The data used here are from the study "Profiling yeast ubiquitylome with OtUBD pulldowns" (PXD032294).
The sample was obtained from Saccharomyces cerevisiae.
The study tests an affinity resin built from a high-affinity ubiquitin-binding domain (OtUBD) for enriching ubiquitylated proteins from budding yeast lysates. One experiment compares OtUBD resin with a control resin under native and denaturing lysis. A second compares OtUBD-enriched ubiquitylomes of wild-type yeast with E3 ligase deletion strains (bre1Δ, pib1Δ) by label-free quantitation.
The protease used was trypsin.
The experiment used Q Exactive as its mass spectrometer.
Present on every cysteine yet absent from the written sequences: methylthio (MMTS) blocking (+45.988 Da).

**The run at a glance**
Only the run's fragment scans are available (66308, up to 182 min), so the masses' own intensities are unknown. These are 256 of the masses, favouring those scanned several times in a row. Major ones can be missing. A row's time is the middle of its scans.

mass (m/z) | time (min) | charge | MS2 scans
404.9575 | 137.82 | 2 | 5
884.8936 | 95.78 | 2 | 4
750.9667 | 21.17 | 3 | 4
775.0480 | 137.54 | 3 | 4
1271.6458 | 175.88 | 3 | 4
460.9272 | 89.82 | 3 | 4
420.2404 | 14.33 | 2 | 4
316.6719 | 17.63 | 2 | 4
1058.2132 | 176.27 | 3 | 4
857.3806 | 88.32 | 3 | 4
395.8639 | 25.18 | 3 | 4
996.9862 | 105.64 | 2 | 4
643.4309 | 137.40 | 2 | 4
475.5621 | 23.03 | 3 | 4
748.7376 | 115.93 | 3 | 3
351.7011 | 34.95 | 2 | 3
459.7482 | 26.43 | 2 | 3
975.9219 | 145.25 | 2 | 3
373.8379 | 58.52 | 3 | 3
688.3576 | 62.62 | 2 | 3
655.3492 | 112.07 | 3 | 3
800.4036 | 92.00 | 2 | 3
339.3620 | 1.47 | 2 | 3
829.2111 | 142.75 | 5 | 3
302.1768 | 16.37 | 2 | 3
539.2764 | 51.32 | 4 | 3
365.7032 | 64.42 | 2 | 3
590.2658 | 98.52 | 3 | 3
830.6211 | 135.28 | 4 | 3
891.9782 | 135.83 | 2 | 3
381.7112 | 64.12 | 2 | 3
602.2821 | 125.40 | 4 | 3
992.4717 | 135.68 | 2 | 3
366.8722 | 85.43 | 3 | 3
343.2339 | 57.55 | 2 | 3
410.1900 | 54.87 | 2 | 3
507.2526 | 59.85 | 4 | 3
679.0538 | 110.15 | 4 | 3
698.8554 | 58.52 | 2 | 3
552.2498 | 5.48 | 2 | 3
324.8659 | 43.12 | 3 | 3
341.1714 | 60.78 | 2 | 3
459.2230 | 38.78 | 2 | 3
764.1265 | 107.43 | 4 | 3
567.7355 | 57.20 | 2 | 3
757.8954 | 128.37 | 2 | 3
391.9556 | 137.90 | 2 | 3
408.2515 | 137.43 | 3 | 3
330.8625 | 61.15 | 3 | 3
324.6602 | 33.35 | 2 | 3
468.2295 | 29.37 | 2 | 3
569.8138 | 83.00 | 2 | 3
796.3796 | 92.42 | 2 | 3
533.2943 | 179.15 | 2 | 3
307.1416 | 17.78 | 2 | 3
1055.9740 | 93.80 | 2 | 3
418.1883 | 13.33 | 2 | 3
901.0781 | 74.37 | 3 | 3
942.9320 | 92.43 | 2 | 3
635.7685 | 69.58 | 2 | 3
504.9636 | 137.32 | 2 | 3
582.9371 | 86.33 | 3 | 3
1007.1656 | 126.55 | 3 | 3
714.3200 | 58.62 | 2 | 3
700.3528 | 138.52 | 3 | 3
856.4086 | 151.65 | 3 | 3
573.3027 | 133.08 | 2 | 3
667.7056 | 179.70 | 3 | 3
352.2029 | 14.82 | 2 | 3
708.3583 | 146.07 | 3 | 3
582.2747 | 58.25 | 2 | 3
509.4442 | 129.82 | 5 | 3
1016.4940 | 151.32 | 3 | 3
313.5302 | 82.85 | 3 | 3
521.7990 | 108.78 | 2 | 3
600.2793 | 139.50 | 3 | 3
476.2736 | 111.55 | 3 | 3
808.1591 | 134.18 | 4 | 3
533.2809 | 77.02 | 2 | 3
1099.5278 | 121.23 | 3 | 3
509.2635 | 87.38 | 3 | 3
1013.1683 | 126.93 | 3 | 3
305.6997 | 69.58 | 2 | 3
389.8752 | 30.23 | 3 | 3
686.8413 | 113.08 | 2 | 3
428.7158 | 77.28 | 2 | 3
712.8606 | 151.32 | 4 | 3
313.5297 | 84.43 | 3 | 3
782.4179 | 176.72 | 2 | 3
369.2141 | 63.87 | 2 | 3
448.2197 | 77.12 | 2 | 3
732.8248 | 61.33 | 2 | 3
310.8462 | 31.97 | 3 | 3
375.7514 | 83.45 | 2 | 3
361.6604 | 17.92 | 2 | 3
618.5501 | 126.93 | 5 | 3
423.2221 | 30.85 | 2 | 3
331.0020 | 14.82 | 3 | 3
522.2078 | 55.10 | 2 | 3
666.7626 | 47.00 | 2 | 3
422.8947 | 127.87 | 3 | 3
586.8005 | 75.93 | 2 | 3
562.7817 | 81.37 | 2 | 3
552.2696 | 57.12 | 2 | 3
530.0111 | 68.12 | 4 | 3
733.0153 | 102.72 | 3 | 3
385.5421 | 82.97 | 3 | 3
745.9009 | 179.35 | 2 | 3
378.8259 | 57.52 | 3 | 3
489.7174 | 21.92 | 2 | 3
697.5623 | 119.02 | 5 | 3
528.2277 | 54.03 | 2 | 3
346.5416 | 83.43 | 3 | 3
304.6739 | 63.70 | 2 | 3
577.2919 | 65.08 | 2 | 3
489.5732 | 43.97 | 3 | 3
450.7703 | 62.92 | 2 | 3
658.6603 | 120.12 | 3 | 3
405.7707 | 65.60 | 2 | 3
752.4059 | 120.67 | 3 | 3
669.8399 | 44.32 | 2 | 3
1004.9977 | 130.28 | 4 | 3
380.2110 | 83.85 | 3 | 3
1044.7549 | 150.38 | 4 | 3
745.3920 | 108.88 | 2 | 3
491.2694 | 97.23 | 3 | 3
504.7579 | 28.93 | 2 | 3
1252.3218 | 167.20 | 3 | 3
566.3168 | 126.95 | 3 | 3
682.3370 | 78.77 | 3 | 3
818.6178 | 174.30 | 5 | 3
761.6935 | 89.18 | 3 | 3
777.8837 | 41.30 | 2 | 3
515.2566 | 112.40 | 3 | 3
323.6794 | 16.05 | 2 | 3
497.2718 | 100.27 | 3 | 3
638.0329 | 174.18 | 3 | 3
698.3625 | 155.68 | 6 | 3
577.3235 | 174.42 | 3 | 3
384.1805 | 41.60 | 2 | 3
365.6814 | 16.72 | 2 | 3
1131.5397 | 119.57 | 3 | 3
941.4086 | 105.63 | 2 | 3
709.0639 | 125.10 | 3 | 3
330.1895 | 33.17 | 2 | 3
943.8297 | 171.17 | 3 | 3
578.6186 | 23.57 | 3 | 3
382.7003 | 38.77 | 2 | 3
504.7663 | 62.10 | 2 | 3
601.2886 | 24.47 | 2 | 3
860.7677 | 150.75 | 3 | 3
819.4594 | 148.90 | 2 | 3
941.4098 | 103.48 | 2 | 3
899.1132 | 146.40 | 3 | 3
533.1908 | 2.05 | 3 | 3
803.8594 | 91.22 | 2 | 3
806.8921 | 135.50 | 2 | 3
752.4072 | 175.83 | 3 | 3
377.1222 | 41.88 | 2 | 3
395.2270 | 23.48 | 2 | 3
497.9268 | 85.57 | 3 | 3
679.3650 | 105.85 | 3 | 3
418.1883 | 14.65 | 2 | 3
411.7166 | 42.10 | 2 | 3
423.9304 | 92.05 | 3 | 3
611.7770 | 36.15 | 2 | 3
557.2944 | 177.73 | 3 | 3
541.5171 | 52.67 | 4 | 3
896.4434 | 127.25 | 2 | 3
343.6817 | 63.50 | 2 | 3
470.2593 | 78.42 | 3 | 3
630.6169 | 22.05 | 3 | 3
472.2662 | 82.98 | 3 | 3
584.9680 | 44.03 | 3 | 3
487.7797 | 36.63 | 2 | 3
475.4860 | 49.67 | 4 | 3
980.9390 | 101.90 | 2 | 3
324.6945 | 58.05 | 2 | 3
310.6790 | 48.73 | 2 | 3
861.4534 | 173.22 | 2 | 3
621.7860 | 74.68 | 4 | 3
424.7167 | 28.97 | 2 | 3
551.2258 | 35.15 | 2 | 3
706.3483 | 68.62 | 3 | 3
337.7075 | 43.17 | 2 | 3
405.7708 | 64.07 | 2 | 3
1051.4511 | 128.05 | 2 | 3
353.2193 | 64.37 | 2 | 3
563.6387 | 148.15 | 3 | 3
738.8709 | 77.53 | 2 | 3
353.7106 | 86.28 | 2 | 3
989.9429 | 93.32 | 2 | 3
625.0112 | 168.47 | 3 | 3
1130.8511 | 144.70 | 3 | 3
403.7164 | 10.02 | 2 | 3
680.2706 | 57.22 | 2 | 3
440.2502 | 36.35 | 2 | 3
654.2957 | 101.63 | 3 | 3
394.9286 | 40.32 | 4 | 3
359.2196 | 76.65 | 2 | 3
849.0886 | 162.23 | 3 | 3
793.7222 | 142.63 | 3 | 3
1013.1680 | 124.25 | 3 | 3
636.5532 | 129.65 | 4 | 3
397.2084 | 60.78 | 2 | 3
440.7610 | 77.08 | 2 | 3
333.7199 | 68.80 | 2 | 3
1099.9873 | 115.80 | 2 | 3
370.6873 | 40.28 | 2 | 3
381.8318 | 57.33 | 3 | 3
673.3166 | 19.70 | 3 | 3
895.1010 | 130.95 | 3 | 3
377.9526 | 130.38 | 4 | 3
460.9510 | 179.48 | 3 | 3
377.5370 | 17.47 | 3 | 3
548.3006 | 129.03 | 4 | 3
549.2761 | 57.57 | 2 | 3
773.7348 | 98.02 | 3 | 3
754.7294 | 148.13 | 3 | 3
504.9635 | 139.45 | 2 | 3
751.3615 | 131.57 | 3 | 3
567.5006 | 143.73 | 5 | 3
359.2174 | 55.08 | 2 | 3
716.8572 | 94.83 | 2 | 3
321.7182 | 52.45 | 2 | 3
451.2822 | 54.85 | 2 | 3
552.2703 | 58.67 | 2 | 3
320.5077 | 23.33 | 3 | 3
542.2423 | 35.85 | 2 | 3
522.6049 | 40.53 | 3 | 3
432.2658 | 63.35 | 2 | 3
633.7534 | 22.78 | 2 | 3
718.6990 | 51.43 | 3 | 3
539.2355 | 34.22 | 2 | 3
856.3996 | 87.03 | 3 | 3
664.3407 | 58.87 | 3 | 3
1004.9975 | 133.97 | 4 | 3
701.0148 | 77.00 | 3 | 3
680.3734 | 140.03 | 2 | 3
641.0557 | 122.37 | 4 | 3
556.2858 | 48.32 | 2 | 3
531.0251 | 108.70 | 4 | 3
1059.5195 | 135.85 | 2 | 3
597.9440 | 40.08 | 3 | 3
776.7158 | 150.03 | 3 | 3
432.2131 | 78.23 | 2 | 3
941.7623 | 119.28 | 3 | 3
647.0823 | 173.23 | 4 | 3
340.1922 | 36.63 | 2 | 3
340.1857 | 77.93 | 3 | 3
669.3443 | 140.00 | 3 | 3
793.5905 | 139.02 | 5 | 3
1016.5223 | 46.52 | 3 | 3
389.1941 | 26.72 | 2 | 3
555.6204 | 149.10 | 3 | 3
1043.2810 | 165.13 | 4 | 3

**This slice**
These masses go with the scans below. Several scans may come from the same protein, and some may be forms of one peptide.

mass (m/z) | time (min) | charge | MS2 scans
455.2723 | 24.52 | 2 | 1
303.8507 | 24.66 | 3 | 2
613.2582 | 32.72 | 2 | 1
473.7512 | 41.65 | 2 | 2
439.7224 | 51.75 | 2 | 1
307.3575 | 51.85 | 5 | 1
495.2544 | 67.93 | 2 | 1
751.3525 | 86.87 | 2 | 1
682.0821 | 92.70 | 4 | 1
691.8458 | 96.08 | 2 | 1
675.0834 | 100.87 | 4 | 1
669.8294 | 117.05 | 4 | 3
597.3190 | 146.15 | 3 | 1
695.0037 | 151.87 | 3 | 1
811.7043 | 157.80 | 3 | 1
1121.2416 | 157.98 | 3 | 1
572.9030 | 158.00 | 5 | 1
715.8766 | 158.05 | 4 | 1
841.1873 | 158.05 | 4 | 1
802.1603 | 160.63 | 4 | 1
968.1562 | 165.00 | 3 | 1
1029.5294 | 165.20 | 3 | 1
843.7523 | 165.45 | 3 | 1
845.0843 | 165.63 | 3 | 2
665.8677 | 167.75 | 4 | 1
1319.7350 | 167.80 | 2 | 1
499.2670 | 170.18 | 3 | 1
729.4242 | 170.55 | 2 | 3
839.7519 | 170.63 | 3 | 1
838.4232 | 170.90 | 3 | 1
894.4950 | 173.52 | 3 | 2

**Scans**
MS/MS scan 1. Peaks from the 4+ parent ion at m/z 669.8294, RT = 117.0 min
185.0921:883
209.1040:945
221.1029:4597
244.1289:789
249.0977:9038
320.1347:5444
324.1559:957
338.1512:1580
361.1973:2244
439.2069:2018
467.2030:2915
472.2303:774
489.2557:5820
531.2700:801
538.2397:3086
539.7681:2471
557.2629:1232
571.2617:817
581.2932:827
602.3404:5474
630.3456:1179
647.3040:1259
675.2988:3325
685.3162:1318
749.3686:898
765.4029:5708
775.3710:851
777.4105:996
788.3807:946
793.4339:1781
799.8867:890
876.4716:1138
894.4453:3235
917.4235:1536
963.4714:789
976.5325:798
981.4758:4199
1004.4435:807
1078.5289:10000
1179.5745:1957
Plausible peptides: {"(pyro)-QHAFAHIESHLDKTPSEYIQWR": 0.99}
Matched peaks: 185.0921 -> int PS, 209.1040 -> int HA, 221.1029 -> a2, 244.1289 -> int DK, 249.0977 -> b2, 320.1347 -> b3, 338.1512 -> b6^2, 361.1973 -> y2, 439.2069 -> a4, 467.2030 -> b4, 472.2303 -> y3-17, 489.2557 -> y3, 538.2397 -> b5, 539.7681 -> y8^2, 571.2617 -> b10^2, 602.3404 -> y4, 647.3040 -> a6, 675.2988 -> b6, 685.3162 -> b12^2, 749.3686 -> b13^2, 765.4029 -> y5, 788.3807 -> b7, 799.8867 -> b14^2, 894.4453 -> y6, 917.4235 -> b8, 963.4714 -> y7-18, 981.4758 -> y7, 1078.5289 -> y8, 1179.5745 -> y9

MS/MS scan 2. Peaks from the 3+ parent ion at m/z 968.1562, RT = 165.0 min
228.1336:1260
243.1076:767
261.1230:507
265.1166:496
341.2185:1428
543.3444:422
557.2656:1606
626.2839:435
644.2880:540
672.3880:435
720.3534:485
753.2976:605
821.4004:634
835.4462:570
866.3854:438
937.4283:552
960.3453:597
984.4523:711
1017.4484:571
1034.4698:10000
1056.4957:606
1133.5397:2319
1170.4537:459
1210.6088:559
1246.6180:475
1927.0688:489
Plausible peptides: {"NQSNLSPSVEPYIVQLVPAICTNAGNK": 0.90}
Matched peaks: 228.1336 -> int NL, 243.1076 -> b2, 261.1230 -> int PY, 341.2185 -> int IVQ, 557.2656 -> b5, 626.2839 -> b6-18, 644.2880 -> b6, 753.2976 -> y7, 866.3854 -> y8, 937.4283 -> y9, 1017.4484 -> y10-17, 1034.4698 -> y10, 1056.4957 -> b10, 1133.5397 -> y11, 1246.6180 -> y12

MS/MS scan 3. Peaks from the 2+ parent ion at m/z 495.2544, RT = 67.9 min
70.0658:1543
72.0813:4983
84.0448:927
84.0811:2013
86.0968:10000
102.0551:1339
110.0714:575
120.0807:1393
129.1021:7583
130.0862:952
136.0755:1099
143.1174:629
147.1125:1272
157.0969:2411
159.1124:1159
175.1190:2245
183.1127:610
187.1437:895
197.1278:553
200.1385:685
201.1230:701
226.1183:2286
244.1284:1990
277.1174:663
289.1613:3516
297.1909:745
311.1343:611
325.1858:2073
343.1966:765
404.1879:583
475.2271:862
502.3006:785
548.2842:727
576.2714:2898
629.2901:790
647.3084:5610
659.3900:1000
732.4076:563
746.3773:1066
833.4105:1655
Plausible peptides: {"(carb)-LSVATADNR": 0.90}
Matched peaks: 72.0813 -> immonium V, 86.0968 -> immonium L/I, 129.1021 -> a1, 157.0969 -> b1, 175.1190 -> y1, 226.1183 -> b2-18, 244.1284 -> b2, 289.1613 -> y2, 325.1858 -> b3-18, 343.1966 -> b3, 404.1879 -> y3, 475.2271 -> y4, 576.2714 -> y5, 647.3084 -> y6, 746.3773 -> y7, 833.4105 -> y8

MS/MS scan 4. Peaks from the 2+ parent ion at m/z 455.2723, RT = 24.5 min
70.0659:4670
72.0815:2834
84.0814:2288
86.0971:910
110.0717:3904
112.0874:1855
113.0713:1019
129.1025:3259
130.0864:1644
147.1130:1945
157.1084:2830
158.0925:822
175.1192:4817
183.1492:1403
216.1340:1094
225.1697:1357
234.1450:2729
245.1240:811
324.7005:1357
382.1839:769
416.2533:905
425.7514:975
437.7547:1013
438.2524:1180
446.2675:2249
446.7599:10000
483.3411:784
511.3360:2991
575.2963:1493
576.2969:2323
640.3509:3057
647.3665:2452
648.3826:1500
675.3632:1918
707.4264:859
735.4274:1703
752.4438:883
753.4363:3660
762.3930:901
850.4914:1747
Plausible peptides: {"RIAGIHSR": 0.99}
Matched peaks: 86.0971 -> immonium L/I, 110.0717 -> immonium H, 112.0874 -> immonium R-17, 157.1084 -> y1-18, 158.0925 -> y1-17, 175.1192 -> y1, 245.1240 -> y2-17, 324.7005 -> b6^2, 382.1839 -> y3-17, 446.2675 -> p-18^2, 446.7599 -> p-17^2, 483.3411 -> a5, 511.3360 -> b5, 640.3509 -> y6, 707.4264 -> a7, 735.4274 -> b7, 753.4363 -> y7

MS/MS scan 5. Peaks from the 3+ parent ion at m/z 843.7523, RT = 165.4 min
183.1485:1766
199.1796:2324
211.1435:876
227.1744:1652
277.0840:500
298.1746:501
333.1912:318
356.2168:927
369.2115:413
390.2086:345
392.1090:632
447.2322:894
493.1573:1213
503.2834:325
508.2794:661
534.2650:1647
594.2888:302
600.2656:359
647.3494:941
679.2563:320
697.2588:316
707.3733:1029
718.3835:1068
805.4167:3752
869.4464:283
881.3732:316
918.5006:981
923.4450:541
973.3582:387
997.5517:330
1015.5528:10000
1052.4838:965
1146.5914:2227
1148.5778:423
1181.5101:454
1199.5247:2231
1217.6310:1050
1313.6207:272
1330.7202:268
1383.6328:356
Plausible peptides: {"LIEFGFTDEM(ox)IAMPISALSGGWK": 0.99}
Matched peaks: 183.1485 -> int PI-28, 199.1796 -> a2, 211.1435 -> int PI, 227.1744 -> b2, 277.0840 -> int EM(ox), 298.1746 -> int PIS, 333.1912 -> y2, 356.2168 -> b3, 369.2115 -> int PISA, 390.2086 -> y3, 392.1090 -> int DEM(ox), 447.2322 -> y4, 493.1573 -> int TDEM(ox), 503.2834 -> b4, 508.2794 -> y10^2, 534.2650 -> y5, 647.3494 -> y6, 707.3733 -> b6, 718.3835 -> y7, 805.4167 -> y8, 918.5006 -> y9, 923.4450 -> b8, 997.5517 -> y10-18, 1015.5528 -> y10, 1052.4838 -> b9, 1146.5914 -> y11, 1181.5101 -> b10-18, 1199.5247 -> b10, 1217.6310 -> y12, 1330.7202 -> y13, 1383.6328 -> b12

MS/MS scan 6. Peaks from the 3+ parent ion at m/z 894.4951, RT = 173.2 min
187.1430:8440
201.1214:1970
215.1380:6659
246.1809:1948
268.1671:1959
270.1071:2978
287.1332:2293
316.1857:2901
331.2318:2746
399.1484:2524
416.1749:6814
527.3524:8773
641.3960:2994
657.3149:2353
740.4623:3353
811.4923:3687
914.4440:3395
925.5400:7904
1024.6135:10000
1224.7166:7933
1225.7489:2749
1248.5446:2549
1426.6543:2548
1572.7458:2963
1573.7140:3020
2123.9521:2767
Plausible peptides: {"(carb)-DKEIQSVASETLISIVNAVNPVAIK": 0.50, "DK(carb)EIQSVASETLISIVNAVNPVAIK": 0.40}
Matched peaks (first sequence): 187.1430 -> int TL-28, 201.1214 -> int IS, 215.1380 -> int TL, 270.1071 -> b2-17, 287.1332 -> b2, 331.2318 -> y3, 399.1484 -> b3-17, 416.1749 -> b3, 527.3524 -> y5, 641.3960 -> y6, 657.3149 -> b5, 740.4623 -> y7, 811.4923 -> y8, 914.4440 -> b8, 925.5400 -> y9, 1024.6135 -> y10, 1224.7166 -> y12

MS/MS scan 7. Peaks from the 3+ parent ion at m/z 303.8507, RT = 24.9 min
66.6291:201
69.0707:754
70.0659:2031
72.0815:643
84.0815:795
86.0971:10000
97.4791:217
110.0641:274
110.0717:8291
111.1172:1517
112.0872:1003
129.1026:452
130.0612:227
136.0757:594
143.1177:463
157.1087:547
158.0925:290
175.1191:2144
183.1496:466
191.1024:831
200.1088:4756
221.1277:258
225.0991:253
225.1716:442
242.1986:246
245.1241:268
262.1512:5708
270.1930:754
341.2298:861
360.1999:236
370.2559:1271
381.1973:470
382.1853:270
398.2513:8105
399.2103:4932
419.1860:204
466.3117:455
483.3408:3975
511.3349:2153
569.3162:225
Plausible peptides: {"RIAGIHSR": 0.99}
Matched peaks: 86.0971 -> immonium L/I, 110.0717 -> immonium H, 112.0872 -> immonium R-17, 157.1087 -> y1-18, 158.0925 -> y1-17, 175.1191 -> y1, 191.1024 -> y3-18^2, 200.1088 -> y3^2, 225.0991 -> int HS, 242.1986 -> a2, 245.1241 -> y2-17, 262.1512 -> y2, 270.1930 -> b2, 341.2298 -> b3, 370.2559 -> a4, 381.1973 -> y3-18, 382.1853 -> y3-17, 398.2513 -> b4, 399.2103 -> y3, 483.3408 -> a5, 511.3349 -> b5, 569.3162 -> y5

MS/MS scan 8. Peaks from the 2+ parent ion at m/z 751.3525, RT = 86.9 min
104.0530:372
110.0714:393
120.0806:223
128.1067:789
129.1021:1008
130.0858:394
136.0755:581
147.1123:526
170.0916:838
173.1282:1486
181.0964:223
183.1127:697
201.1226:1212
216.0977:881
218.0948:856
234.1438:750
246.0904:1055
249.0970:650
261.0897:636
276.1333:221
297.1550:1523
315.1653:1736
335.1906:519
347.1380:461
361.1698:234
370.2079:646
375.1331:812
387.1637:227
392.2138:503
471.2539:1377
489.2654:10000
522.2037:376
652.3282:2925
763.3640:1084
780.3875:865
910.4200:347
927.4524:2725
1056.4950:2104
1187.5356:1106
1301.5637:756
Plausible peptides: {"VTNMEFQYPGTSK": 0.99}
Matched peaks: 104.0530 -> immonium M, 120.0806 -> immonium F, 129.1021 -> y1-18, 130.0858 -> y1-17, 136.0755 -> immonium Y, 147.1123 -> y1, 173.1282 -> a2, 183.1127 -> b2-18, 201.1226 -> b2, 216.0977 -> int TN, 218.0948 -> int NM-28, 234.1438 -> y2, 246.0904 -> int NM, 261.0897 -> int ME, 276.1333 -> int FQ, 297.1550 -> b3-18, 315.1653 -> b3, 335.1906 -> y3, 347.1380 -> int TNM, 375.1331 -> int NME, 392.2138 -> y4, 471.2539 -> y5-18, 489.2654 -> y5, 522.2037 -> int NMEF, 652.3282 -> y6, 763.3640 -> y7-17, 780.3875 -> y7, 910.4200 -> y8-17, 927.4524 -> y8, 1056.4950 -> y9, 1187.5356 -> y10

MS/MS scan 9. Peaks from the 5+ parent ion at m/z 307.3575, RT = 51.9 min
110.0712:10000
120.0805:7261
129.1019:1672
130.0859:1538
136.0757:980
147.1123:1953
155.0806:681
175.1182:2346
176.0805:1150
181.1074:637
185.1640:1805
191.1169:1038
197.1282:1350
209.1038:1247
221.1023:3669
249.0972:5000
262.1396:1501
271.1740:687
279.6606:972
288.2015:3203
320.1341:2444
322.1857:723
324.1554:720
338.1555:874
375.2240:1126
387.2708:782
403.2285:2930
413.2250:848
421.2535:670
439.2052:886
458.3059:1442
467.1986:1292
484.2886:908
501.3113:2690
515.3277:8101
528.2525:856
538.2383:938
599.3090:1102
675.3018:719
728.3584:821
Plausible peptides: {"QHAFAHIESHLDK": 0.90}
Matched peaks: 110.0712 -> immonium H, 120.0805 -> immonium F, 129.1019 -> y1-18, 130.0859 -> y1-17, 147.1123 -> y1, 181.1074 -> int HA-28, 209.1038 -> int HA, 249.0972 -> b2-17, 262.1396 -> y2, 320.1341 -> b3-17, 322.1857 -> int AHI, 338.1555 -> b6-17^2, 375.2240 -> y3, 467.1986 -> b4-17, 538.2383 -> b5-17, 599.3090 -> y5, 675.3018 -> b6-17, 728.3584 -> y6

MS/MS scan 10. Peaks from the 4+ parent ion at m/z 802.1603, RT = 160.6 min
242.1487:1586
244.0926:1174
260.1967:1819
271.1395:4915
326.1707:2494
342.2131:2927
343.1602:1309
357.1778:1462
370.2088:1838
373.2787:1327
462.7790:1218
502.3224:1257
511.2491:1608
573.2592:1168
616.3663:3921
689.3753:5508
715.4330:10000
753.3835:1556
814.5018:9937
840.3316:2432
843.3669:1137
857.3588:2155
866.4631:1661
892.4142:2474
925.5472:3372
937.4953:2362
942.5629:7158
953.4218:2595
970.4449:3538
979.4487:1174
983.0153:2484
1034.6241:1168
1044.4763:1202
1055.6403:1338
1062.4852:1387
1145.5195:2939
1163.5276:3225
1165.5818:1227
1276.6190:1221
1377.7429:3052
Plausible peptides: {"VGNVGEDDAIPEVSHAGDVSTTLQVVNELLK": 0.90}
Matched peaks: 242.1487 -> int LQ, 244.0926 -> int NE, 260.1967 -> y2, 271.1395 -> b3, 326.1707 -> int PEV, 342.2131 -> a4, 343.1602 -> int VNE, 357.1778 -> int NEL, 370.2088 -> b4, 373.2787 -> y3, 462.7790 -> y8-18^2, 502.3224 -> y4, 616.3663 -> y5, 715.4330 -> y6, 814.5018 -> y7, 840.3316 -> b9-17, 857.3588 -> b9, 942.5629 -> y8, 953.4218 -> b10-17, 970.4449 -> b10, 1055.6403 -> y9

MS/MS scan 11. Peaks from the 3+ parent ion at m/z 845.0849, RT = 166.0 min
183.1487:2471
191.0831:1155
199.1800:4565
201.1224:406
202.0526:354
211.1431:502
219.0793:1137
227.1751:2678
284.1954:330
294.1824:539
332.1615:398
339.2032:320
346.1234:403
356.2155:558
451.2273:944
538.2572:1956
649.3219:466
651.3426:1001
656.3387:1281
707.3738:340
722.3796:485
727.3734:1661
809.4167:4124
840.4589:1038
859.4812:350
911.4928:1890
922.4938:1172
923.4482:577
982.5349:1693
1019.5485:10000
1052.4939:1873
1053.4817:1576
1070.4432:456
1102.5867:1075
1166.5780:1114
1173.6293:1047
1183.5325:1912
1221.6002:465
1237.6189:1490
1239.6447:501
Compared with scan 5, this peptide measures about 4.00 Da heavier. The peaks in common include scan 5's b2, b3, b6, b8 and b9. Shifted by that mass: scan 5's y4 to 451.2273, y5 to 538.2572, y6 to 651.3426, y7 to 722.3796, y8 to 809.4167.
Plausible peptides: {"LIEFGFTDEMIAM(ox)PISALSGGW(kyn)K": 0.85, "another sequence or form": 0.15}
Matched peaks: 183.1487 -> int PI-28, 191.0831 -> int AM(ox)-28, 199.1800 -> a2, 201.1224 -> int IS, 211.1431 -> int PI, 219.0793 -> int AM(ox), 227.1751 -> b2, 332.1615 -> int IAM(ox), 346.1234 -> int TDE, 356.2155 -> b3, 451.2273 -> y4, 538.2572 -> y5, 651.3426 -> y6, 707.3738 -> b6, 722.3796 -> y7, 809.4167 -> y8, 922.4938 -> y9, 923.4482 -> b8, 1019.5485 -> y10, 1052.4939 -> b9, 1102.5867 -> y11-64, 1166.5780 -> y11, 1183.5325 -> b10, 1237.6189 -> y12

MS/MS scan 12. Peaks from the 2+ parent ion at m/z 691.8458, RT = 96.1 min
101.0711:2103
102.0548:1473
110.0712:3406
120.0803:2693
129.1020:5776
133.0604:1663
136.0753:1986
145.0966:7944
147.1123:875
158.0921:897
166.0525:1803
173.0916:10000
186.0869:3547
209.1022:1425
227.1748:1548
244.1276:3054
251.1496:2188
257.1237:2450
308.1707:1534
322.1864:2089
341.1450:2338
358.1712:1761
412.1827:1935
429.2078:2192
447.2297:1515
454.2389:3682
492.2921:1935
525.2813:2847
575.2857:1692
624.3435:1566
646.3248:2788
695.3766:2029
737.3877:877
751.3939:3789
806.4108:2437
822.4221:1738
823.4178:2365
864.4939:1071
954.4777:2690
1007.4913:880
Plausible peptides: {"TAANAMQAVAHIAN": 0.99}
Matched peaks: 101.0711 -> immonium Q, 110.0712 -> immonium H, 133.0604 -> y1, 145.0966 -> a2, 173.0916 -> b2, 186.0869 -> y2-18, 209.1022 -> int AH, 244.1276 -> b3, 251.1496 -> int HI, 257.1237 -> int AAN, 308.1707 -> int VAH, 322.1864 -> int AHI, 341.1450 -> b4-17, 358.1712 -> b4, 412.1827 -> b5-17, 429.2078 -> b5, 454.2389 -> y4, 525.2813 -> y5, 624.3435 -> y6, 695.3766 -> y7, 806.4108 -> y8-17, 954.4777 -> y9

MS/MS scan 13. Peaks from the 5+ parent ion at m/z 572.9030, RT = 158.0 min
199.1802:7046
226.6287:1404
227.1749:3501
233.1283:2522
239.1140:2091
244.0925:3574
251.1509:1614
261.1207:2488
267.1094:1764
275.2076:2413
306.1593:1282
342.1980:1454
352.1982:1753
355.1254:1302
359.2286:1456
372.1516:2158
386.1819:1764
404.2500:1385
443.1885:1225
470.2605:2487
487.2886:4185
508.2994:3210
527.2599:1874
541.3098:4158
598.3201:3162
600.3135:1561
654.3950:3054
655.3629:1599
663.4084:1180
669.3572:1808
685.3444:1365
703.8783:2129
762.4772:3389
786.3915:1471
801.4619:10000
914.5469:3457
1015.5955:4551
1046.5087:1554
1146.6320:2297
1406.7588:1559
Plausible peptides: {"IIDQQAWFTHITPYMTIFLHEKK": 0.99}
Matched peaks: 199.1802 -> a2, 227.1749 -> b2, 239.1140 -> int TH, 244.0925 -> int DQ, 251.1509 -> int HI, 267.1094 -> int HE, 275.2076 -> y2, 352.1982 -> int THI, 372.1516 -> int DQQ, 386.1819 -> int QAW, 404.2500 -> y3, 443.1885 -> int DQQA, 470.2605 -> b4, 508.2994 -> y8^2, 527.2599 -> int FLHE, 541.3098 -> y4, 598.3201 -> b5, 654.3950 -> y5, 669.3572 -> b6, 703.8783 -> y11^2, 801.4619 -> y6, 914.5469 -> y7, 1015.5955 -> y8, 1146.6320 -> y9, 1406.7588 -> y11

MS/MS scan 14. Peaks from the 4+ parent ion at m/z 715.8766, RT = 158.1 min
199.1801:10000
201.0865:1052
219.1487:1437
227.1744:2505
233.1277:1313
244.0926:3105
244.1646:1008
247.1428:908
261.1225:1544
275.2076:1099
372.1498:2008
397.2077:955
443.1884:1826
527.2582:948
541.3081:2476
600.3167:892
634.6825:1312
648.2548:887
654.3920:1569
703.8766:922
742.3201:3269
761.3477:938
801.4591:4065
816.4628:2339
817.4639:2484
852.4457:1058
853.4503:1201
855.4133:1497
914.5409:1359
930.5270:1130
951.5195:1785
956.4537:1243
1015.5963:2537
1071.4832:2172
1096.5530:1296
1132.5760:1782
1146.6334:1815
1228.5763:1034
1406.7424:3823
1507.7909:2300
Same neutral mass as scan 13, in a different charge state and at about the same time. The peaks in common include that scan's y4, y5, y6, y7, y8, y9, y11 and y11^2.
Plausible peptides: {"IIDQQAWFTHITPYMTIFLHEKK": 0.99}
Matched peaks: 199.1801 -> a2, 227.1744 -> b2, 233.1277 -> int PY-28, 244.0926 -> int DQ, 261.1225 -> int PY, 275.2076 -> y2, 372.1498 -> int DQQ, 443.1884 -> int DQQA, 527.2582 -> int FLHE, 541.3081 -> y4, 654.3920 -> y5, 703.8766 -> y11^2, 801.4591 -> y6, 914.5409 -> y7, 1015.5963 -> y8, 1146.6334 -> y9, 1406.7424 -> y11, 1507.7909 -> y12

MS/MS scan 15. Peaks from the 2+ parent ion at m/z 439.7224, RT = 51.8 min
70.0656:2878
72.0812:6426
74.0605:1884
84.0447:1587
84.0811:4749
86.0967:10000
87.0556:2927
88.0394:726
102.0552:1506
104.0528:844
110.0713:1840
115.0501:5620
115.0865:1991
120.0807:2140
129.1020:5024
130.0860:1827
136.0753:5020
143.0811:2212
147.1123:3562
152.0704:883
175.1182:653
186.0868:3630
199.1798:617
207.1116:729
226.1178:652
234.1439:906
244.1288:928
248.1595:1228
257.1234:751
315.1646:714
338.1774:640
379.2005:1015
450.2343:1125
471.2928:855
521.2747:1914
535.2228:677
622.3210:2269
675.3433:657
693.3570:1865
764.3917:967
Plausible peptides: {"(carb)-AAATAAMTK": 0.85, "another sequence or form": 0.15}
Matched peaks: 74.0605 -> immonium T, 84.0811 -> immonium K-17, 87.0556 -> a1, 104.0528 -> immonium M, 115.0501 -> b1, 129.1020 -> y1-18, 130.0860 -> y1-17, 147.1123 -> y1, 186.0868 -> b2, 226.1178 -> int AAT-18, 244.1288 -> int AAT, 248.1595 -> y2, 257.1234 -> b3, 315.1646 -> int AATA, 338.1774 -> y7-18^2, 379.2005 -> y3, 450.2343 -> y4, 521.2747 -> y5, 622.3210 -> y6, 675.3433 -> y7-18, 693.3570 -> y7, 764.3917 -> y8

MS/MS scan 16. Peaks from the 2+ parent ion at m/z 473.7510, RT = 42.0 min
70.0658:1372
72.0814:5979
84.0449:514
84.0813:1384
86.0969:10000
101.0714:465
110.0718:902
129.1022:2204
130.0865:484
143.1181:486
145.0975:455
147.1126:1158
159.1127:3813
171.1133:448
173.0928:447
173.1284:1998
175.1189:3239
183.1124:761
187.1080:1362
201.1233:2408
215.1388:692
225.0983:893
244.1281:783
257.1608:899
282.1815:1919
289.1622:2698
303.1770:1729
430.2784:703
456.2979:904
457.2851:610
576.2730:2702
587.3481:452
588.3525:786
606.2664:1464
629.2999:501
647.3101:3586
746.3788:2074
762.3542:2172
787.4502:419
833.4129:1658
Relative to scan 3, this peptide measures about 43.01 Da lighter. Recurring here: scan 3's y1, y2, y5, y6, y7 and y8. Shifted by that mass: scan 3's b2 to 201.1233.
Plausible peptides: {"LSVATADNR": 0.99}
Matched peaks: 72.0814 -> immonium V, 86.0969 -> immonium L/I, 143.1181 -> int VA-28, 145.0975 -> int AT-28, 159.1127 -> int SV-28, 171.1133 -> int VA, 173.0928 -> int AT, 173.1284 -> a2, 175.1189 -> y1, 183.1124 -> b2-18, 187.1080 -> int SV, 201.1233 -> b2, 244.1281 -> int ATA, 282.1815 -> b3-18, 289.1622 -> y2, 576.2730 -> y5, 629.2999 -> y6-18, 647.3101 -> y6, 746.3788 -> y7, 833.4129 -> y8

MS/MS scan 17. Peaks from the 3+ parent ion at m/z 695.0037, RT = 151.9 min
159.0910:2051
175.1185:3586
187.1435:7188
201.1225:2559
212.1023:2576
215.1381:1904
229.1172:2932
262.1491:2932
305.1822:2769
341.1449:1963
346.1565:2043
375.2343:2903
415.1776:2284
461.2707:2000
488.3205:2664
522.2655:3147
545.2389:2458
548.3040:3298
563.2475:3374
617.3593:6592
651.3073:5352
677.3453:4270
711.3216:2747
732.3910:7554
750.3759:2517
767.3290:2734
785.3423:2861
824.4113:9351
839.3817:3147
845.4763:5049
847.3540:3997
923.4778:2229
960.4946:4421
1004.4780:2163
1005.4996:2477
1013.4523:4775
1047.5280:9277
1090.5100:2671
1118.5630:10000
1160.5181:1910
Plausible peptides: {"GTHSDTSVLDFVFESGVGTK": 0.90}
Matched peaks: 305.1822 -> y3, 461.2707 -> y5, 548.3040 -> y6, 677.3453 -> y7, 767.3290 -> b8-18, 785.3423 -> b8, 824.4113 -> y8, 923.4778 -> y9, 1004.4780 -> y19-18^2, 1013.4523 -> b10, 1160.5181 -> b11

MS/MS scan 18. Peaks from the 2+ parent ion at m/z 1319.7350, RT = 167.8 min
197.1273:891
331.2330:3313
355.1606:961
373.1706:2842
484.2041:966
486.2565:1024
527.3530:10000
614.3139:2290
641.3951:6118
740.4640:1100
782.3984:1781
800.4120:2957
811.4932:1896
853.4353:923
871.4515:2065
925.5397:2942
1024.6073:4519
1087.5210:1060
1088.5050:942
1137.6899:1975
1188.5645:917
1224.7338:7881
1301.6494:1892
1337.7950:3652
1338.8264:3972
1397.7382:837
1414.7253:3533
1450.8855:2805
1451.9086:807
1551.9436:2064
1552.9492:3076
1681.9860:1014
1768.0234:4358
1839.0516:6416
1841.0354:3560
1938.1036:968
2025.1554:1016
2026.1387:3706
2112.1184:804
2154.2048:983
Plausible peptides: {"DKEIQSVASETLISIVNAVNPVAIK": 0.99}
Matched peaks: 197.1273 -> int PV, 331.2330 -> y3, 355.1606 -> b3-18, 373.1706 -> b3, 486.2565 -> b4, 527.3530 -> y5, 614.3139 -> b5, 641.3951 -> y6, 740.4640 -> y7, 782.3984 -> b7-18, 800.4120 -> b7, 811.4932 -> y8, 853.4353 -> b8-18, 871.4515 -> b8, 925.5397 -> y9, 1024.6073 -> y10, 1087.5210 -> b10, 1137.6899 -> y11, 1188.5645 -> b11, 1224.7338 -> y12, 1301.6494 -> b12, 1337.7950 -> y13, 1397.7382 -> b13-17, 1414.7253 -> b13, 1450.8855 -> y14, 1551.9436 -> y15, 1552.9492 -> y15 13C, 1768.0234 -> y17, 1839.0516 -> y18, 1938.1036 -> y19, 2025.1554 -> y20, 2112.1184 -> b20

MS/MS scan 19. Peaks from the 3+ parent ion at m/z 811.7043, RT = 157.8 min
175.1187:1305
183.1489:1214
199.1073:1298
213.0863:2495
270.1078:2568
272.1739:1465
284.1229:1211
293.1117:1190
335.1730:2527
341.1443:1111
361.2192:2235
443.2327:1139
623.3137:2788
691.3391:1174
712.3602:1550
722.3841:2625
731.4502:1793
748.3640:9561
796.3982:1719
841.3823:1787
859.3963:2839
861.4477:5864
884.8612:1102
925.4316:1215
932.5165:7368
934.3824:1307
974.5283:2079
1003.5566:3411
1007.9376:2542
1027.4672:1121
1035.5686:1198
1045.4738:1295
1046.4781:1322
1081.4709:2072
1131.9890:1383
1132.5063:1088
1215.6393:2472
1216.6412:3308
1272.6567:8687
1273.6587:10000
Plausible peptides: {"FKNTYEYECSFLLGENIGMK via the M+1 peak": 0.90}
Matched peaks: 335.1730 -> y3, 691.3391 -> y6, 748.3640 -> y7, 861.4477 -> y8, 974.5283 -> y9

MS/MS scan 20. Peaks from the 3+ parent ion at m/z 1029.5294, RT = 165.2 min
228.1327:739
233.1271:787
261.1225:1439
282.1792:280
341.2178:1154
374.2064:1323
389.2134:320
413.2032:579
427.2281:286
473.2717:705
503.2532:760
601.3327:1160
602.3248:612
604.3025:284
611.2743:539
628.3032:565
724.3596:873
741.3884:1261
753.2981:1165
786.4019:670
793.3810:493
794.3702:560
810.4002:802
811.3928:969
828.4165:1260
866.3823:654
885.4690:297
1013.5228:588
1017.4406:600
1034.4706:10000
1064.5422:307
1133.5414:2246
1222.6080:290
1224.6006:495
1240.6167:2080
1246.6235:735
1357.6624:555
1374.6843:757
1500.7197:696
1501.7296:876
Compared with scan 2, this peptide measures about 184.12 Da heavier. Recurring here: scan 2's y7, y8, y10, y11 and y12. Shifted by that mass: that scan's b2 to 427.2281 (b4 here), b5 to 741.3884 (b7 here), b6 to 828.4165 (b8 here), b10 to 1240.6167 (b12 here).
Plausible peptides: {"IANQSNLSPSVEPYIVQLVPAICTNAGNK": 0.99}
Matched peaks: 228.1327 -> int NL, 233.1271 -> int PY-28, 261.1225 -> int PY, 282.1792 -> int PAI, 341.2178 -> int IVQ, 374.2064 -> int PYI, 389.2134 -> y4, 413.2032 -> int PSVE, 427.2281 -> b4, 473.2717 -> int PYIV, 503.2532 -> y5, 601.3327 -> int PYIVQ, 604.3025 -> y6, 611.2743 -> b6-17, 628.3032 -> b6, 724.3596 -> b7-17, 741.3884 -> b7, 753.2981 -> y7, 810.4002 -> b8-18, 811.3928 -> b8-17, 828.4165 -> b8, 866.3823 -> y8, 1017.4406 -> y10-17, 1034.4706 -> y10, 1133.5414 -> y11, 1222.6080 -> b12-18, 1240.6167 -> b12, 1246.6235 -> y12, 1357.6624 -> y13-17, 1374.6843 -> y13, 1500.7197 -> b14, 1501.7296 -> b14 13C

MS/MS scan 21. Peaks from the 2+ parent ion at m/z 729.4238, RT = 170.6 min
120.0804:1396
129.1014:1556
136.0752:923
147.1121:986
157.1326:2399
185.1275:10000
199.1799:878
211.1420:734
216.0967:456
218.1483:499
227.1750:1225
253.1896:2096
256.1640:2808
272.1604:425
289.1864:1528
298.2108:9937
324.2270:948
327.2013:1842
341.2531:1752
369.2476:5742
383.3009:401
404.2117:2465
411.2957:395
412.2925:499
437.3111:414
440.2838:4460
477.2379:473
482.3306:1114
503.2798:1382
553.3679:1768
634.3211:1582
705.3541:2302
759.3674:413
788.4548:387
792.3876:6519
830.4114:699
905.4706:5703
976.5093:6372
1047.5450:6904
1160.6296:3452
Plausible peptides: {"IAILAAISAMVDAAK": 0.99}
Matched peaks: 129.1014 -> y1-18, 147.1121 -> y1, 157.1326 -> a2, 185.1275 -> b2, 199.1799 -> int IL-28, 218.1483 -> y2, 227.1750 -> int IL, 256.1640 -> int LAA, 272.1604 -> y3-17, 289.1864 -> y3, 298.2108 -> b3, 369.2476 -> int AILA, 383.3009 -> a4, 404.2117 -> y4, 411.2957 -> b4, 482.3306 -> b5, 503.2798 -> y5, 553.3679 -> b6, 634.3211 -> y6, 705.3541 -> y7, 792.3876 -> y8, 905.4706 -> y9, 976.5093 -> y10, 1047.5450 -> y11, 1160.6296 -> y12

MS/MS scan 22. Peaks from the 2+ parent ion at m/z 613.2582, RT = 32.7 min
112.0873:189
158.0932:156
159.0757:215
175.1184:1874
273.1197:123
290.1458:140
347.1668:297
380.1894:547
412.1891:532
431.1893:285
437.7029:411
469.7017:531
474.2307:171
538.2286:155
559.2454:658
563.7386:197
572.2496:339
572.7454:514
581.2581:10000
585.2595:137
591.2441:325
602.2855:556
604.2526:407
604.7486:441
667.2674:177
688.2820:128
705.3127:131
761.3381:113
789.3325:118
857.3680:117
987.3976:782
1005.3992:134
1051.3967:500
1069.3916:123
Plausible peptides: {"TGEDRETM(ox)DR": 0.99}
Matched peaks: 112.0873 -> immonium R-17, 158.0932 -> y1-17, 159.0757 -> b2, 175.1184 -> y1, 273.1197 -> y2-17, 290.1458 -> y2, 380.1894 -> y6-64^2, 412.1891 -> y6^2, 437.7029 -> y7-64^2, 469.7017 -> y7^2, 474.2307 -> y4-64, 538.2286 -> y4, 559.2454 -> b5, 581.2581 -> p-64^2, 604.2526 -> p-18^2, 604.7486 -> p-17^2, 667.2674 -> y5, 688.2820 -> b6, 761.3381 -> a7, 789.3325 -> b7, 987.3976 -> b9-64, 1051.3967 -> b9

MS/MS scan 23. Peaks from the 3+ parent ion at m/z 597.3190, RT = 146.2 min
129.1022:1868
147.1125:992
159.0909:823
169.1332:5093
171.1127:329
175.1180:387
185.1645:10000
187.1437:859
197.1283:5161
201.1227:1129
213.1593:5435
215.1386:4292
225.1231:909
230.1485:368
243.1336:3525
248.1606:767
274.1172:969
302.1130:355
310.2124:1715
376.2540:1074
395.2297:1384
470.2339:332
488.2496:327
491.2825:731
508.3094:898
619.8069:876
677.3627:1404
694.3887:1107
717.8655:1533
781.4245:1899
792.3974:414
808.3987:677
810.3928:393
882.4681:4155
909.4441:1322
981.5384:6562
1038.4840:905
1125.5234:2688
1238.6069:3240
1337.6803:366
Plausible peptides: {"ELIPVLSETMWDTKK": 0.98}
Matched peaks: 129.1022 -> y1-18, 147.1125 -> y1, 159.0909 -> immonium W, 215.1386 -> a2, 225.1231 -> b2-18, 243.1336 -> b2, 310.2124 -> int IPV, 376.2540 -> y3, 491.2825 -> y4, 619.8069 -> y10^2, 677.3627 -> y5, 717.8655 -> y12^2, 808.3987 -> y6, 909.4441 -> y7, 1038.4840 -> y8, 1125.5234 -> y9, 1238.6069 -> y10, 1337.6803 -> y11

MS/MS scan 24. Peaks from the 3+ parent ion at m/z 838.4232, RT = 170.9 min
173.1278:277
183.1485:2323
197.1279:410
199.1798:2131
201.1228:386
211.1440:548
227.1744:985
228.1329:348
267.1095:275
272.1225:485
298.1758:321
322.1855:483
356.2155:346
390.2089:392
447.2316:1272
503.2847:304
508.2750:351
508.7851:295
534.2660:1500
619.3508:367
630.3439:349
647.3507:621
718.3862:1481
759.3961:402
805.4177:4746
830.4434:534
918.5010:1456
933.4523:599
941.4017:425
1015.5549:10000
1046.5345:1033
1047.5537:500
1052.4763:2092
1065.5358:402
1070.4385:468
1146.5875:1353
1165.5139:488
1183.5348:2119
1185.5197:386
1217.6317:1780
Against scan 5, this peptide measures about 15.99 Da lighter. The peaks in common include that scan's y6, y7, y8, y9, y10, y10^2, y11 and y12. Moved by the same mass: that scan's b10 to 1183.5348.
Plausible peptides: {"LIEFGFTDEMIAMPISALSGGWK": 0.99}
Matched peaks: 173.1278 -> int IS-28, 183.1485 -> int PI-28, 199.1798 -> a2, 201.1228 -> int IS, 211.1440 -> int PI, 227.1744 -> b2, 298.1758 -> int PIS, 356.2155 -> b3, 390.2089 -> y3, 447.2316 -> y4, 503.2847 -> b4, 508.2750 -> y10^2, 534.2660 -> y5, 647.3507 -> y6, 718.3862 -> y7, 805.4177 -> y8, 918.5010 -> y9, 1015.5549 -> y10, 1052.4763 -> b9, 1146.5875 -> y11, 1165.5139 -> b10-18, 1183.5348 -> b10, 1217.6317 -> y12

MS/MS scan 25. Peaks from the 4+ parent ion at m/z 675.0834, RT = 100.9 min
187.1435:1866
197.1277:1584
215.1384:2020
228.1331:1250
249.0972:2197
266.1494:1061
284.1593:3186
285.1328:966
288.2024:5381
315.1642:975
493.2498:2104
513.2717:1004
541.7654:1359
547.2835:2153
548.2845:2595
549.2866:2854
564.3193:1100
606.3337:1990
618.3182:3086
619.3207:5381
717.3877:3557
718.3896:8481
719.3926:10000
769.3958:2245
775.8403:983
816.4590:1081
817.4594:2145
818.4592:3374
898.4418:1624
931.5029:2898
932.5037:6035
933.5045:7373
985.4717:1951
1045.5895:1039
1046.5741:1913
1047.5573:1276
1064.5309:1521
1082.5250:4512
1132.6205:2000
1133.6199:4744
Plausible peptides: {"QHAFAHIESHLDKTPSEYIQW(kyn)R": 0.40, "another sequence or form": 0.60}
Matched peaks: 249.0972 -> b2-17, 493.2498 -> y3, 541.7654 -> y8^2, 606.3337 -> y4, 769.3958 -> y5, 898.4418 -> y6, 985.4717 -> y7, 1082.5250 -> y8

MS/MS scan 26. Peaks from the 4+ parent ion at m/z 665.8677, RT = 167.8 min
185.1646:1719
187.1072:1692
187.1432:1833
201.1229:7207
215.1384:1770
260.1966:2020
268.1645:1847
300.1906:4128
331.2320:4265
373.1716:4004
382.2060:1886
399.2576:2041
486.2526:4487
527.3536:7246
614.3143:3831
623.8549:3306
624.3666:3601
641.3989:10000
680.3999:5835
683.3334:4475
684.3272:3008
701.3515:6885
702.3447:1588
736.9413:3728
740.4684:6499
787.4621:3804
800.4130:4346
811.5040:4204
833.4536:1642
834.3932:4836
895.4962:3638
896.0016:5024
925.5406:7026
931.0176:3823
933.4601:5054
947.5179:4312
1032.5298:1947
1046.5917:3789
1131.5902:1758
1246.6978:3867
Plausible peptides: no peptide assigned

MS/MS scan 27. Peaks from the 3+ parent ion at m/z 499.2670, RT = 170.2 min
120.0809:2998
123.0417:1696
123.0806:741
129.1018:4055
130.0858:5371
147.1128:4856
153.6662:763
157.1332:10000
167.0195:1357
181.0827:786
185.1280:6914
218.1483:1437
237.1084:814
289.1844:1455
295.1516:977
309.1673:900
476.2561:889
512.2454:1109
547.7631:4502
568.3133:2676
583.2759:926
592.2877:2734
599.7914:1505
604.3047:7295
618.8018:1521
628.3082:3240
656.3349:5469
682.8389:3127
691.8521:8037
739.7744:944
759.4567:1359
Plausible peptides: {"IAILAAISAMVDAAK with a calcium ion in place of two protons (+37.947 Da) (unlocalised)": 0.40, "another sequence or form": 0.60}
Matched peaks: 129.1018 -> y1-18, 130.0858 -> y1-17, 147.1128 -> y1, 157.1332 -> a2, 185.1280 -> b2, 218.1483 -> y2, 289.1844 -> y3, 599.7914 -> y12^2, 656.3349 -> y13^2, 682.8389 -> y14-18^2, 691.8521 -> y14^2

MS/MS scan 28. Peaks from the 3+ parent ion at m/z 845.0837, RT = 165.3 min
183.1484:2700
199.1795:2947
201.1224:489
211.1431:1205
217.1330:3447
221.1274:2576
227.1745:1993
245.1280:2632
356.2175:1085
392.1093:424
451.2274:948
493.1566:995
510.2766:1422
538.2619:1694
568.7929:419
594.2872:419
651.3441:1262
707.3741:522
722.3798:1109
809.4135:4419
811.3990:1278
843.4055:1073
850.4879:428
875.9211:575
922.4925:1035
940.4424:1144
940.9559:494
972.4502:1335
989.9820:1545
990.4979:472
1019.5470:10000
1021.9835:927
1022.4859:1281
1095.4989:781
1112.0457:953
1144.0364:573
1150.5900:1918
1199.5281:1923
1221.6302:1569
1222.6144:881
The same precursor as scan 11. A modification may sit on another residue here, which would move the fragments between the two sites. Recurring here: scan 11's b6, y4, y5, y6, y7, y8, y9 and y10.
Plausible peptides: {"LIEFGFTDEM(ox)IAMPISALSGGW(kyn)K": 0.85, "another sequence or form": 0.15}
Matched peaks: 183.1484 -> int PI-28, 199.1795 -> a2, 201.1224 -> int IS, 211.1431 -> int PI, 227.1745 -> b2, 356.2175 -> b3, 392.1093 -> int DEM(ox), 451.2274 -> y4, 493.1566 -> int TDEM(ox), 510.2766 -> y10^2, 538.2619 -> y5, 651.3441 -> y6, 707.3741 -> b6, 722.3798 -> y7, 809.4135 -> y8, 922.4925 -> y9, 1019.5470 -> y10, 1150.5900 -> y11, 1199.5281 -> b10, 1221.6302 -> y12

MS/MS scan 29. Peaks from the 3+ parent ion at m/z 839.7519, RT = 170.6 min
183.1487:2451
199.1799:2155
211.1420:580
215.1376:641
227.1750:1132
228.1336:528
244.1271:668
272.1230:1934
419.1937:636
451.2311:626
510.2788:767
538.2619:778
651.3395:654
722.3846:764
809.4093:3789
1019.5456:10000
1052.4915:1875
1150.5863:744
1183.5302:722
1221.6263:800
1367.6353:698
Compared with scan 24, this peptide measures about 3.99 Da heavier. The peaks in common include scan 24's b2, b9 and b10. Shifted by that mass: that scan's y5 to 538.2619, y6 to 651.3395, y7 to 722.3846, y8 to 809.4093, y10 to 1019.5456.
Plausible peptides: {"LIEFGFTDEMIAMPISALSGGW(kyn)K": 0.85, "another sequence or form": 0.15}
Matched peaks: 183.1487 -> int PI-28, 199.1799 -> a2, 211.1420 -> int PI, 227.1750 -> b2, 451.2311 -> y4, 510.2788 -> y10^2, 538.2619 -> y5, 651.3395 -> y6, 722.3846 -> y7, 809.4093 -> y8, 1019.5456 -> y10, 1052.4915 -> b9, 1150.5863 -> y11, 1183.5302 -> b10, 1221.6263 -> y12, 1367.6353 -> b12

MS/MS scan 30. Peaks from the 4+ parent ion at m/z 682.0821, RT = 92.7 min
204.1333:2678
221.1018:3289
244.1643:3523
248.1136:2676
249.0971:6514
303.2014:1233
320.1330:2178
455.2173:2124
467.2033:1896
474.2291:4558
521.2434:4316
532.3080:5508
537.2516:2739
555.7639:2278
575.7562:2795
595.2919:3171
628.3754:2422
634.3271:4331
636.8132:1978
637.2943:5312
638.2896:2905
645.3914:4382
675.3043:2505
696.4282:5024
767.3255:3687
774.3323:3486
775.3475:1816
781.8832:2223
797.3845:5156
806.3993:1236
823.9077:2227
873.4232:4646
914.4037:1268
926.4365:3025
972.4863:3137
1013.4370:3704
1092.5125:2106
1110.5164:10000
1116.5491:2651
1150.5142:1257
Plausible peptides: {"QHAFAHIESHLDKTPSEYIQW(diox)R": 0.40, "another sequence or form": 0.60}
Matched peaks: 248.1136 -> b2-18, 249.0971 -> b2-17, 320.1330 -> b3-17, 467.2033 -> b4-17, 521.2434 -> y3, 537.2516 -> b5-18, 555.7639 -> y8^2, 634.3271 -> y4, 675.3043 -> b6-17, 797.3845 -> y5, 926.4365 -> y6, 1092.5125 -> y8-18, 1110.5164 -> y8

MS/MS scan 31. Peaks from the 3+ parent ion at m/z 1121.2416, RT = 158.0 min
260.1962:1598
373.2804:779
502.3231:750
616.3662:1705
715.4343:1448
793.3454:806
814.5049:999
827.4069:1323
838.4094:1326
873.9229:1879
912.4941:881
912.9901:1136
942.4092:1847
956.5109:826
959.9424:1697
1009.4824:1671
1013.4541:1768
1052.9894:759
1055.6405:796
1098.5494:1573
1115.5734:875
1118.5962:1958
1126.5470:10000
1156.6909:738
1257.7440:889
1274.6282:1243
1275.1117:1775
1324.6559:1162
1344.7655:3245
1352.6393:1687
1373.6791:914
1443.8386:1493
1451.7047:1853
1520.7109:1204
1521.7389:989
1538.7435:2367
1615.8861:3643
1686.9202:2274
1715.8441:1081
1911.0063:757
Relative to scan 10, this peptide measures about 156.09 Da heavier. The peaks in common include that scan's y2, y3, y4, y5, y6, y7 and y9. Shifted by that mass: that scan's b9 to 1013.4541 (b10 here), b10 to 1126.5470 (b11 here).
Plausible peptides: {"RVGNVGEDDAIPEVSHAGDVSTTLQVVNELLK": 0.99}
Matched peaks: 260.1962 -> y2, 373.2804 -> y3, 502.3231 -> y4, 616.3662 -> y5, 715.4343 -> y6, 814.5049 -> y7, 827.4069 -> b8, 838.4094 -> b16^2, 873.9229 -> b17^2, 912.4941 -> y17^2, 912.9901 -> y17^2 13C, 959.9424 -> b19^2, 1009.4824 -> b20^2, 1013.4541 -> b10, 1052.9894 -> b21^2, 1055.6405 -> y9, 1098.5494 -> a11, 1115.5734 -> p-17^3, 1118.5962 -> y21^2, 1126.5470 -> b11, 1156.6909 -> y10, 1257.7440 -> y11, 1274.6282 -> b25^2, 1344.7655 -> y12, 1352.6393 -> b13, 1373.6791 -> b27^2, 1443.8386 -> y13, 1451.7047 -> b14, 1520.7109 -> b15-18, 1538.7435 -> b15, 1615.8861 -> y15, 1686.9202 -> y16, 1911.0063 -> y18

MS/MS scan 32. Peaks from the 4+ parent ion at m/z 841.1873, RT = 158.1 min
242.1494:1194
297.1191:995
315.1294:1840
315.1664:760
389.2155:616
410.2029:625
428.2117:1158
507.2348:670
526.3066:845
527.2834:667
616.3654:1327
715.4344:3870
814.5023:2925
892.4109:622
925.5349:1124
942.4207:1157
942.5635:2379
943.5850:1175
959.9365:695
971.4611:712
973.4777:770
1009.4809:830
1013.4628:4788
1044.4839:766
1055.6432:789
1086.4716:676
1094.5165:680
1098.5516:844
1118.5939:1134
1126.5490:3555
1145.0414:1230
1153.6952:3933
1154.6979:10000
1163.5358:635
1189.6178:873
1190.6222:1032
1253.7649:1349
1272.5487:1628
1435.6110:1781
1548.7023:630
The same neutral mass as scan 31, in a different charge state and at about the same time. The peaks in common include that scan's b10, b11, b20^2, y5, y6, y7, y9 and y21^2.
Plausible peptides: {"RVGNVGEDDAIPEVSHAGDVSTTLQVVNELLK": 0.90}
Matched peaks: 242.1494 -> int LQ, 507.2348 -> b10^2, 526.3066 -> b5, 616.3654 -> y5, 715.4344 -> y6, 814.5023 -> y7, 925.5349 -> y8-17, 942.4207 -> b9, 942.5635 -> y8, 1009.4809 -> b20^2, 1013.4628 -> b10, 1044.4839 -> b21-17^2, 1055.6432 -> y9, 1094.5165 -> b22-18^2, 1098.5516 -> a11, 1118.5939 -> y21^2, 1126.5490 -> b11, 1145.0414 -> b23-18^2

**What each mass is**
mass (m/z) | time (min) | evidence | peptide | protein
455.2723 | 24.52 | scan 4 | RIAGIHSR | YEF3
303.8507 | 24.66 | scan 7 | RIAGIHSR | YEF3
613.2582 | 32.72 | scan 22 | TGEDRETM(ox)DR | YEF3 (or a close relative)
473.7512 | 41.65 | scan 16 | LSVATADNR | YEF3
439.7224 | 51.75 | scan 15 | (carb)-AAATAAMTK | YEF3
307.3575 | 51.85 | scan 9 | QHAFAHIESHLDK | YEF3 (or a close relative)
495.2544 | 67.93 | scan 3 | (carb)-LSVATADNR | YEF3
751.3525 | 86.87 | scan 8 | VTNMEFQYPGTSK | YEF3
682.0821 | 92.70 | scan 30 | QHAFAHIESHLDKTPSEYIQW(diox)R (only a guess) | YEF3 (or a close relative), if the peptide is right
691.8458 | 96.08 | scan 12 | TAANAMQAVAHIAN | YEF3
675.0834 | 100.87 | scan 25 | QHAFAHIESHLDKTPSEYIQW(kyn)R (only a guess) | YEF3 (or a close relative), if the peptide is right
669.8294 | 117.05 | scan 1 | (pyro)-QHAFAHIESHLDKTPSEYIQWR | YEF3 (or a close relative)
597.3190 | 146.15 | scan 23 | ELIPVLSETMWDTKK | YEF3
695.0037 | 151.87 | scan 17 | GTHSDTSVLDFVFESGVGTK | YEF3
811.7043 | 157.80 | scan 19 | FKNTYEYECSFLLGENIGMK via the M+1 peak | YEF3 (or a close relative)
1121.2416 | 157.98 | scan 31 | RVGNVGEDDAIPEVSHAGDVSTTLQVVNELLK | YEF3
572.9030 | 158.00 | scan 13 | IIDQQAWFTHITPYMTIFLHEKK | YEF3
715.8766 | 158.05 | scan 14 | IIDQQAWFTHITPYMTIFLHEKK | YEF3
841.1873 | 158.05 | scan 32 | RVGNVGEDDAIPEVSHAGDVSTTLQVVNELLK | YEF3
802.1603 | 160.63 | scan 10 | VGNVGEDDAIPEVSHAGDVSTTLQVVNELLK | YEF3
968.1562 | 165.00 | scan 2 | NQSNLSPSVEPYIVQLVPAICTNAGNK | YEF3
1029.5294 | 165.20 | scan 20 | IANQSNLSPSVEPYIVQLVPAICTNAGNK | YEF3
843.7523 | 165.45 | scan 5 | LIEFGFTDEM(ox)IAMPISALSGGWK | YEF3
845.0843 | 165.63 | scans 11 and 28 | LIEFGFTDEMIAM(ox)PISALSGGW(kyn)K | YEF3
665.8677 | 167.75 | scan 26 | no label | -
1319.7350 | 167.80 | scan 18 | DKEIQSVASETLISIVNAVNPVAIK | YEF3
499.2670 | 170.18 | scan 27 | IAILAAISAMVDAAK, carrying a calcium ion in place of two protons (+37.947 Da) at an undetermined site (only a guess) | YEF3, if the peptide is right
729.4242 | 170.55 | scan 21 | IAILAAISAMVDAAK | YEF3
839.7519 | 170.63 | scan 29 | LIEFGFTDEMIAMPISALSGGW(kyn)K | YEF3
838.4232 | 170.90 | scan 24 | LIEFGFTDEMIAMPISALSGGWK | YEF3
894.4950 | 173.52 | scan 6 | (carb)-DKEIQSVASETLISIVNAVNPVAIK (site uncertain) | YEF3

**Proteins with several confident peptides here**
- Scans 1, 2, 3, 4, 5, 6, 7, 8, 9, 10, 11, 12, 13, 14, 15, 16, 17, 18, 19, 20, 21, 22, 23, 24, 28, 29, 31 and 32: 19 peptides of Elongation factor 3A (YEF3, P16521). These scans cover residues 18-26, 63-127, 147-161, 170-184, 188-196, 319-350, 377-399, 501-520, 527-549, 669-681, 738-759, 762-771, 796-803 and 806-825 of its 1044 residues. 4 of the peptides could also come from a close relative. Scans 25, 27 and 30 may belong here too.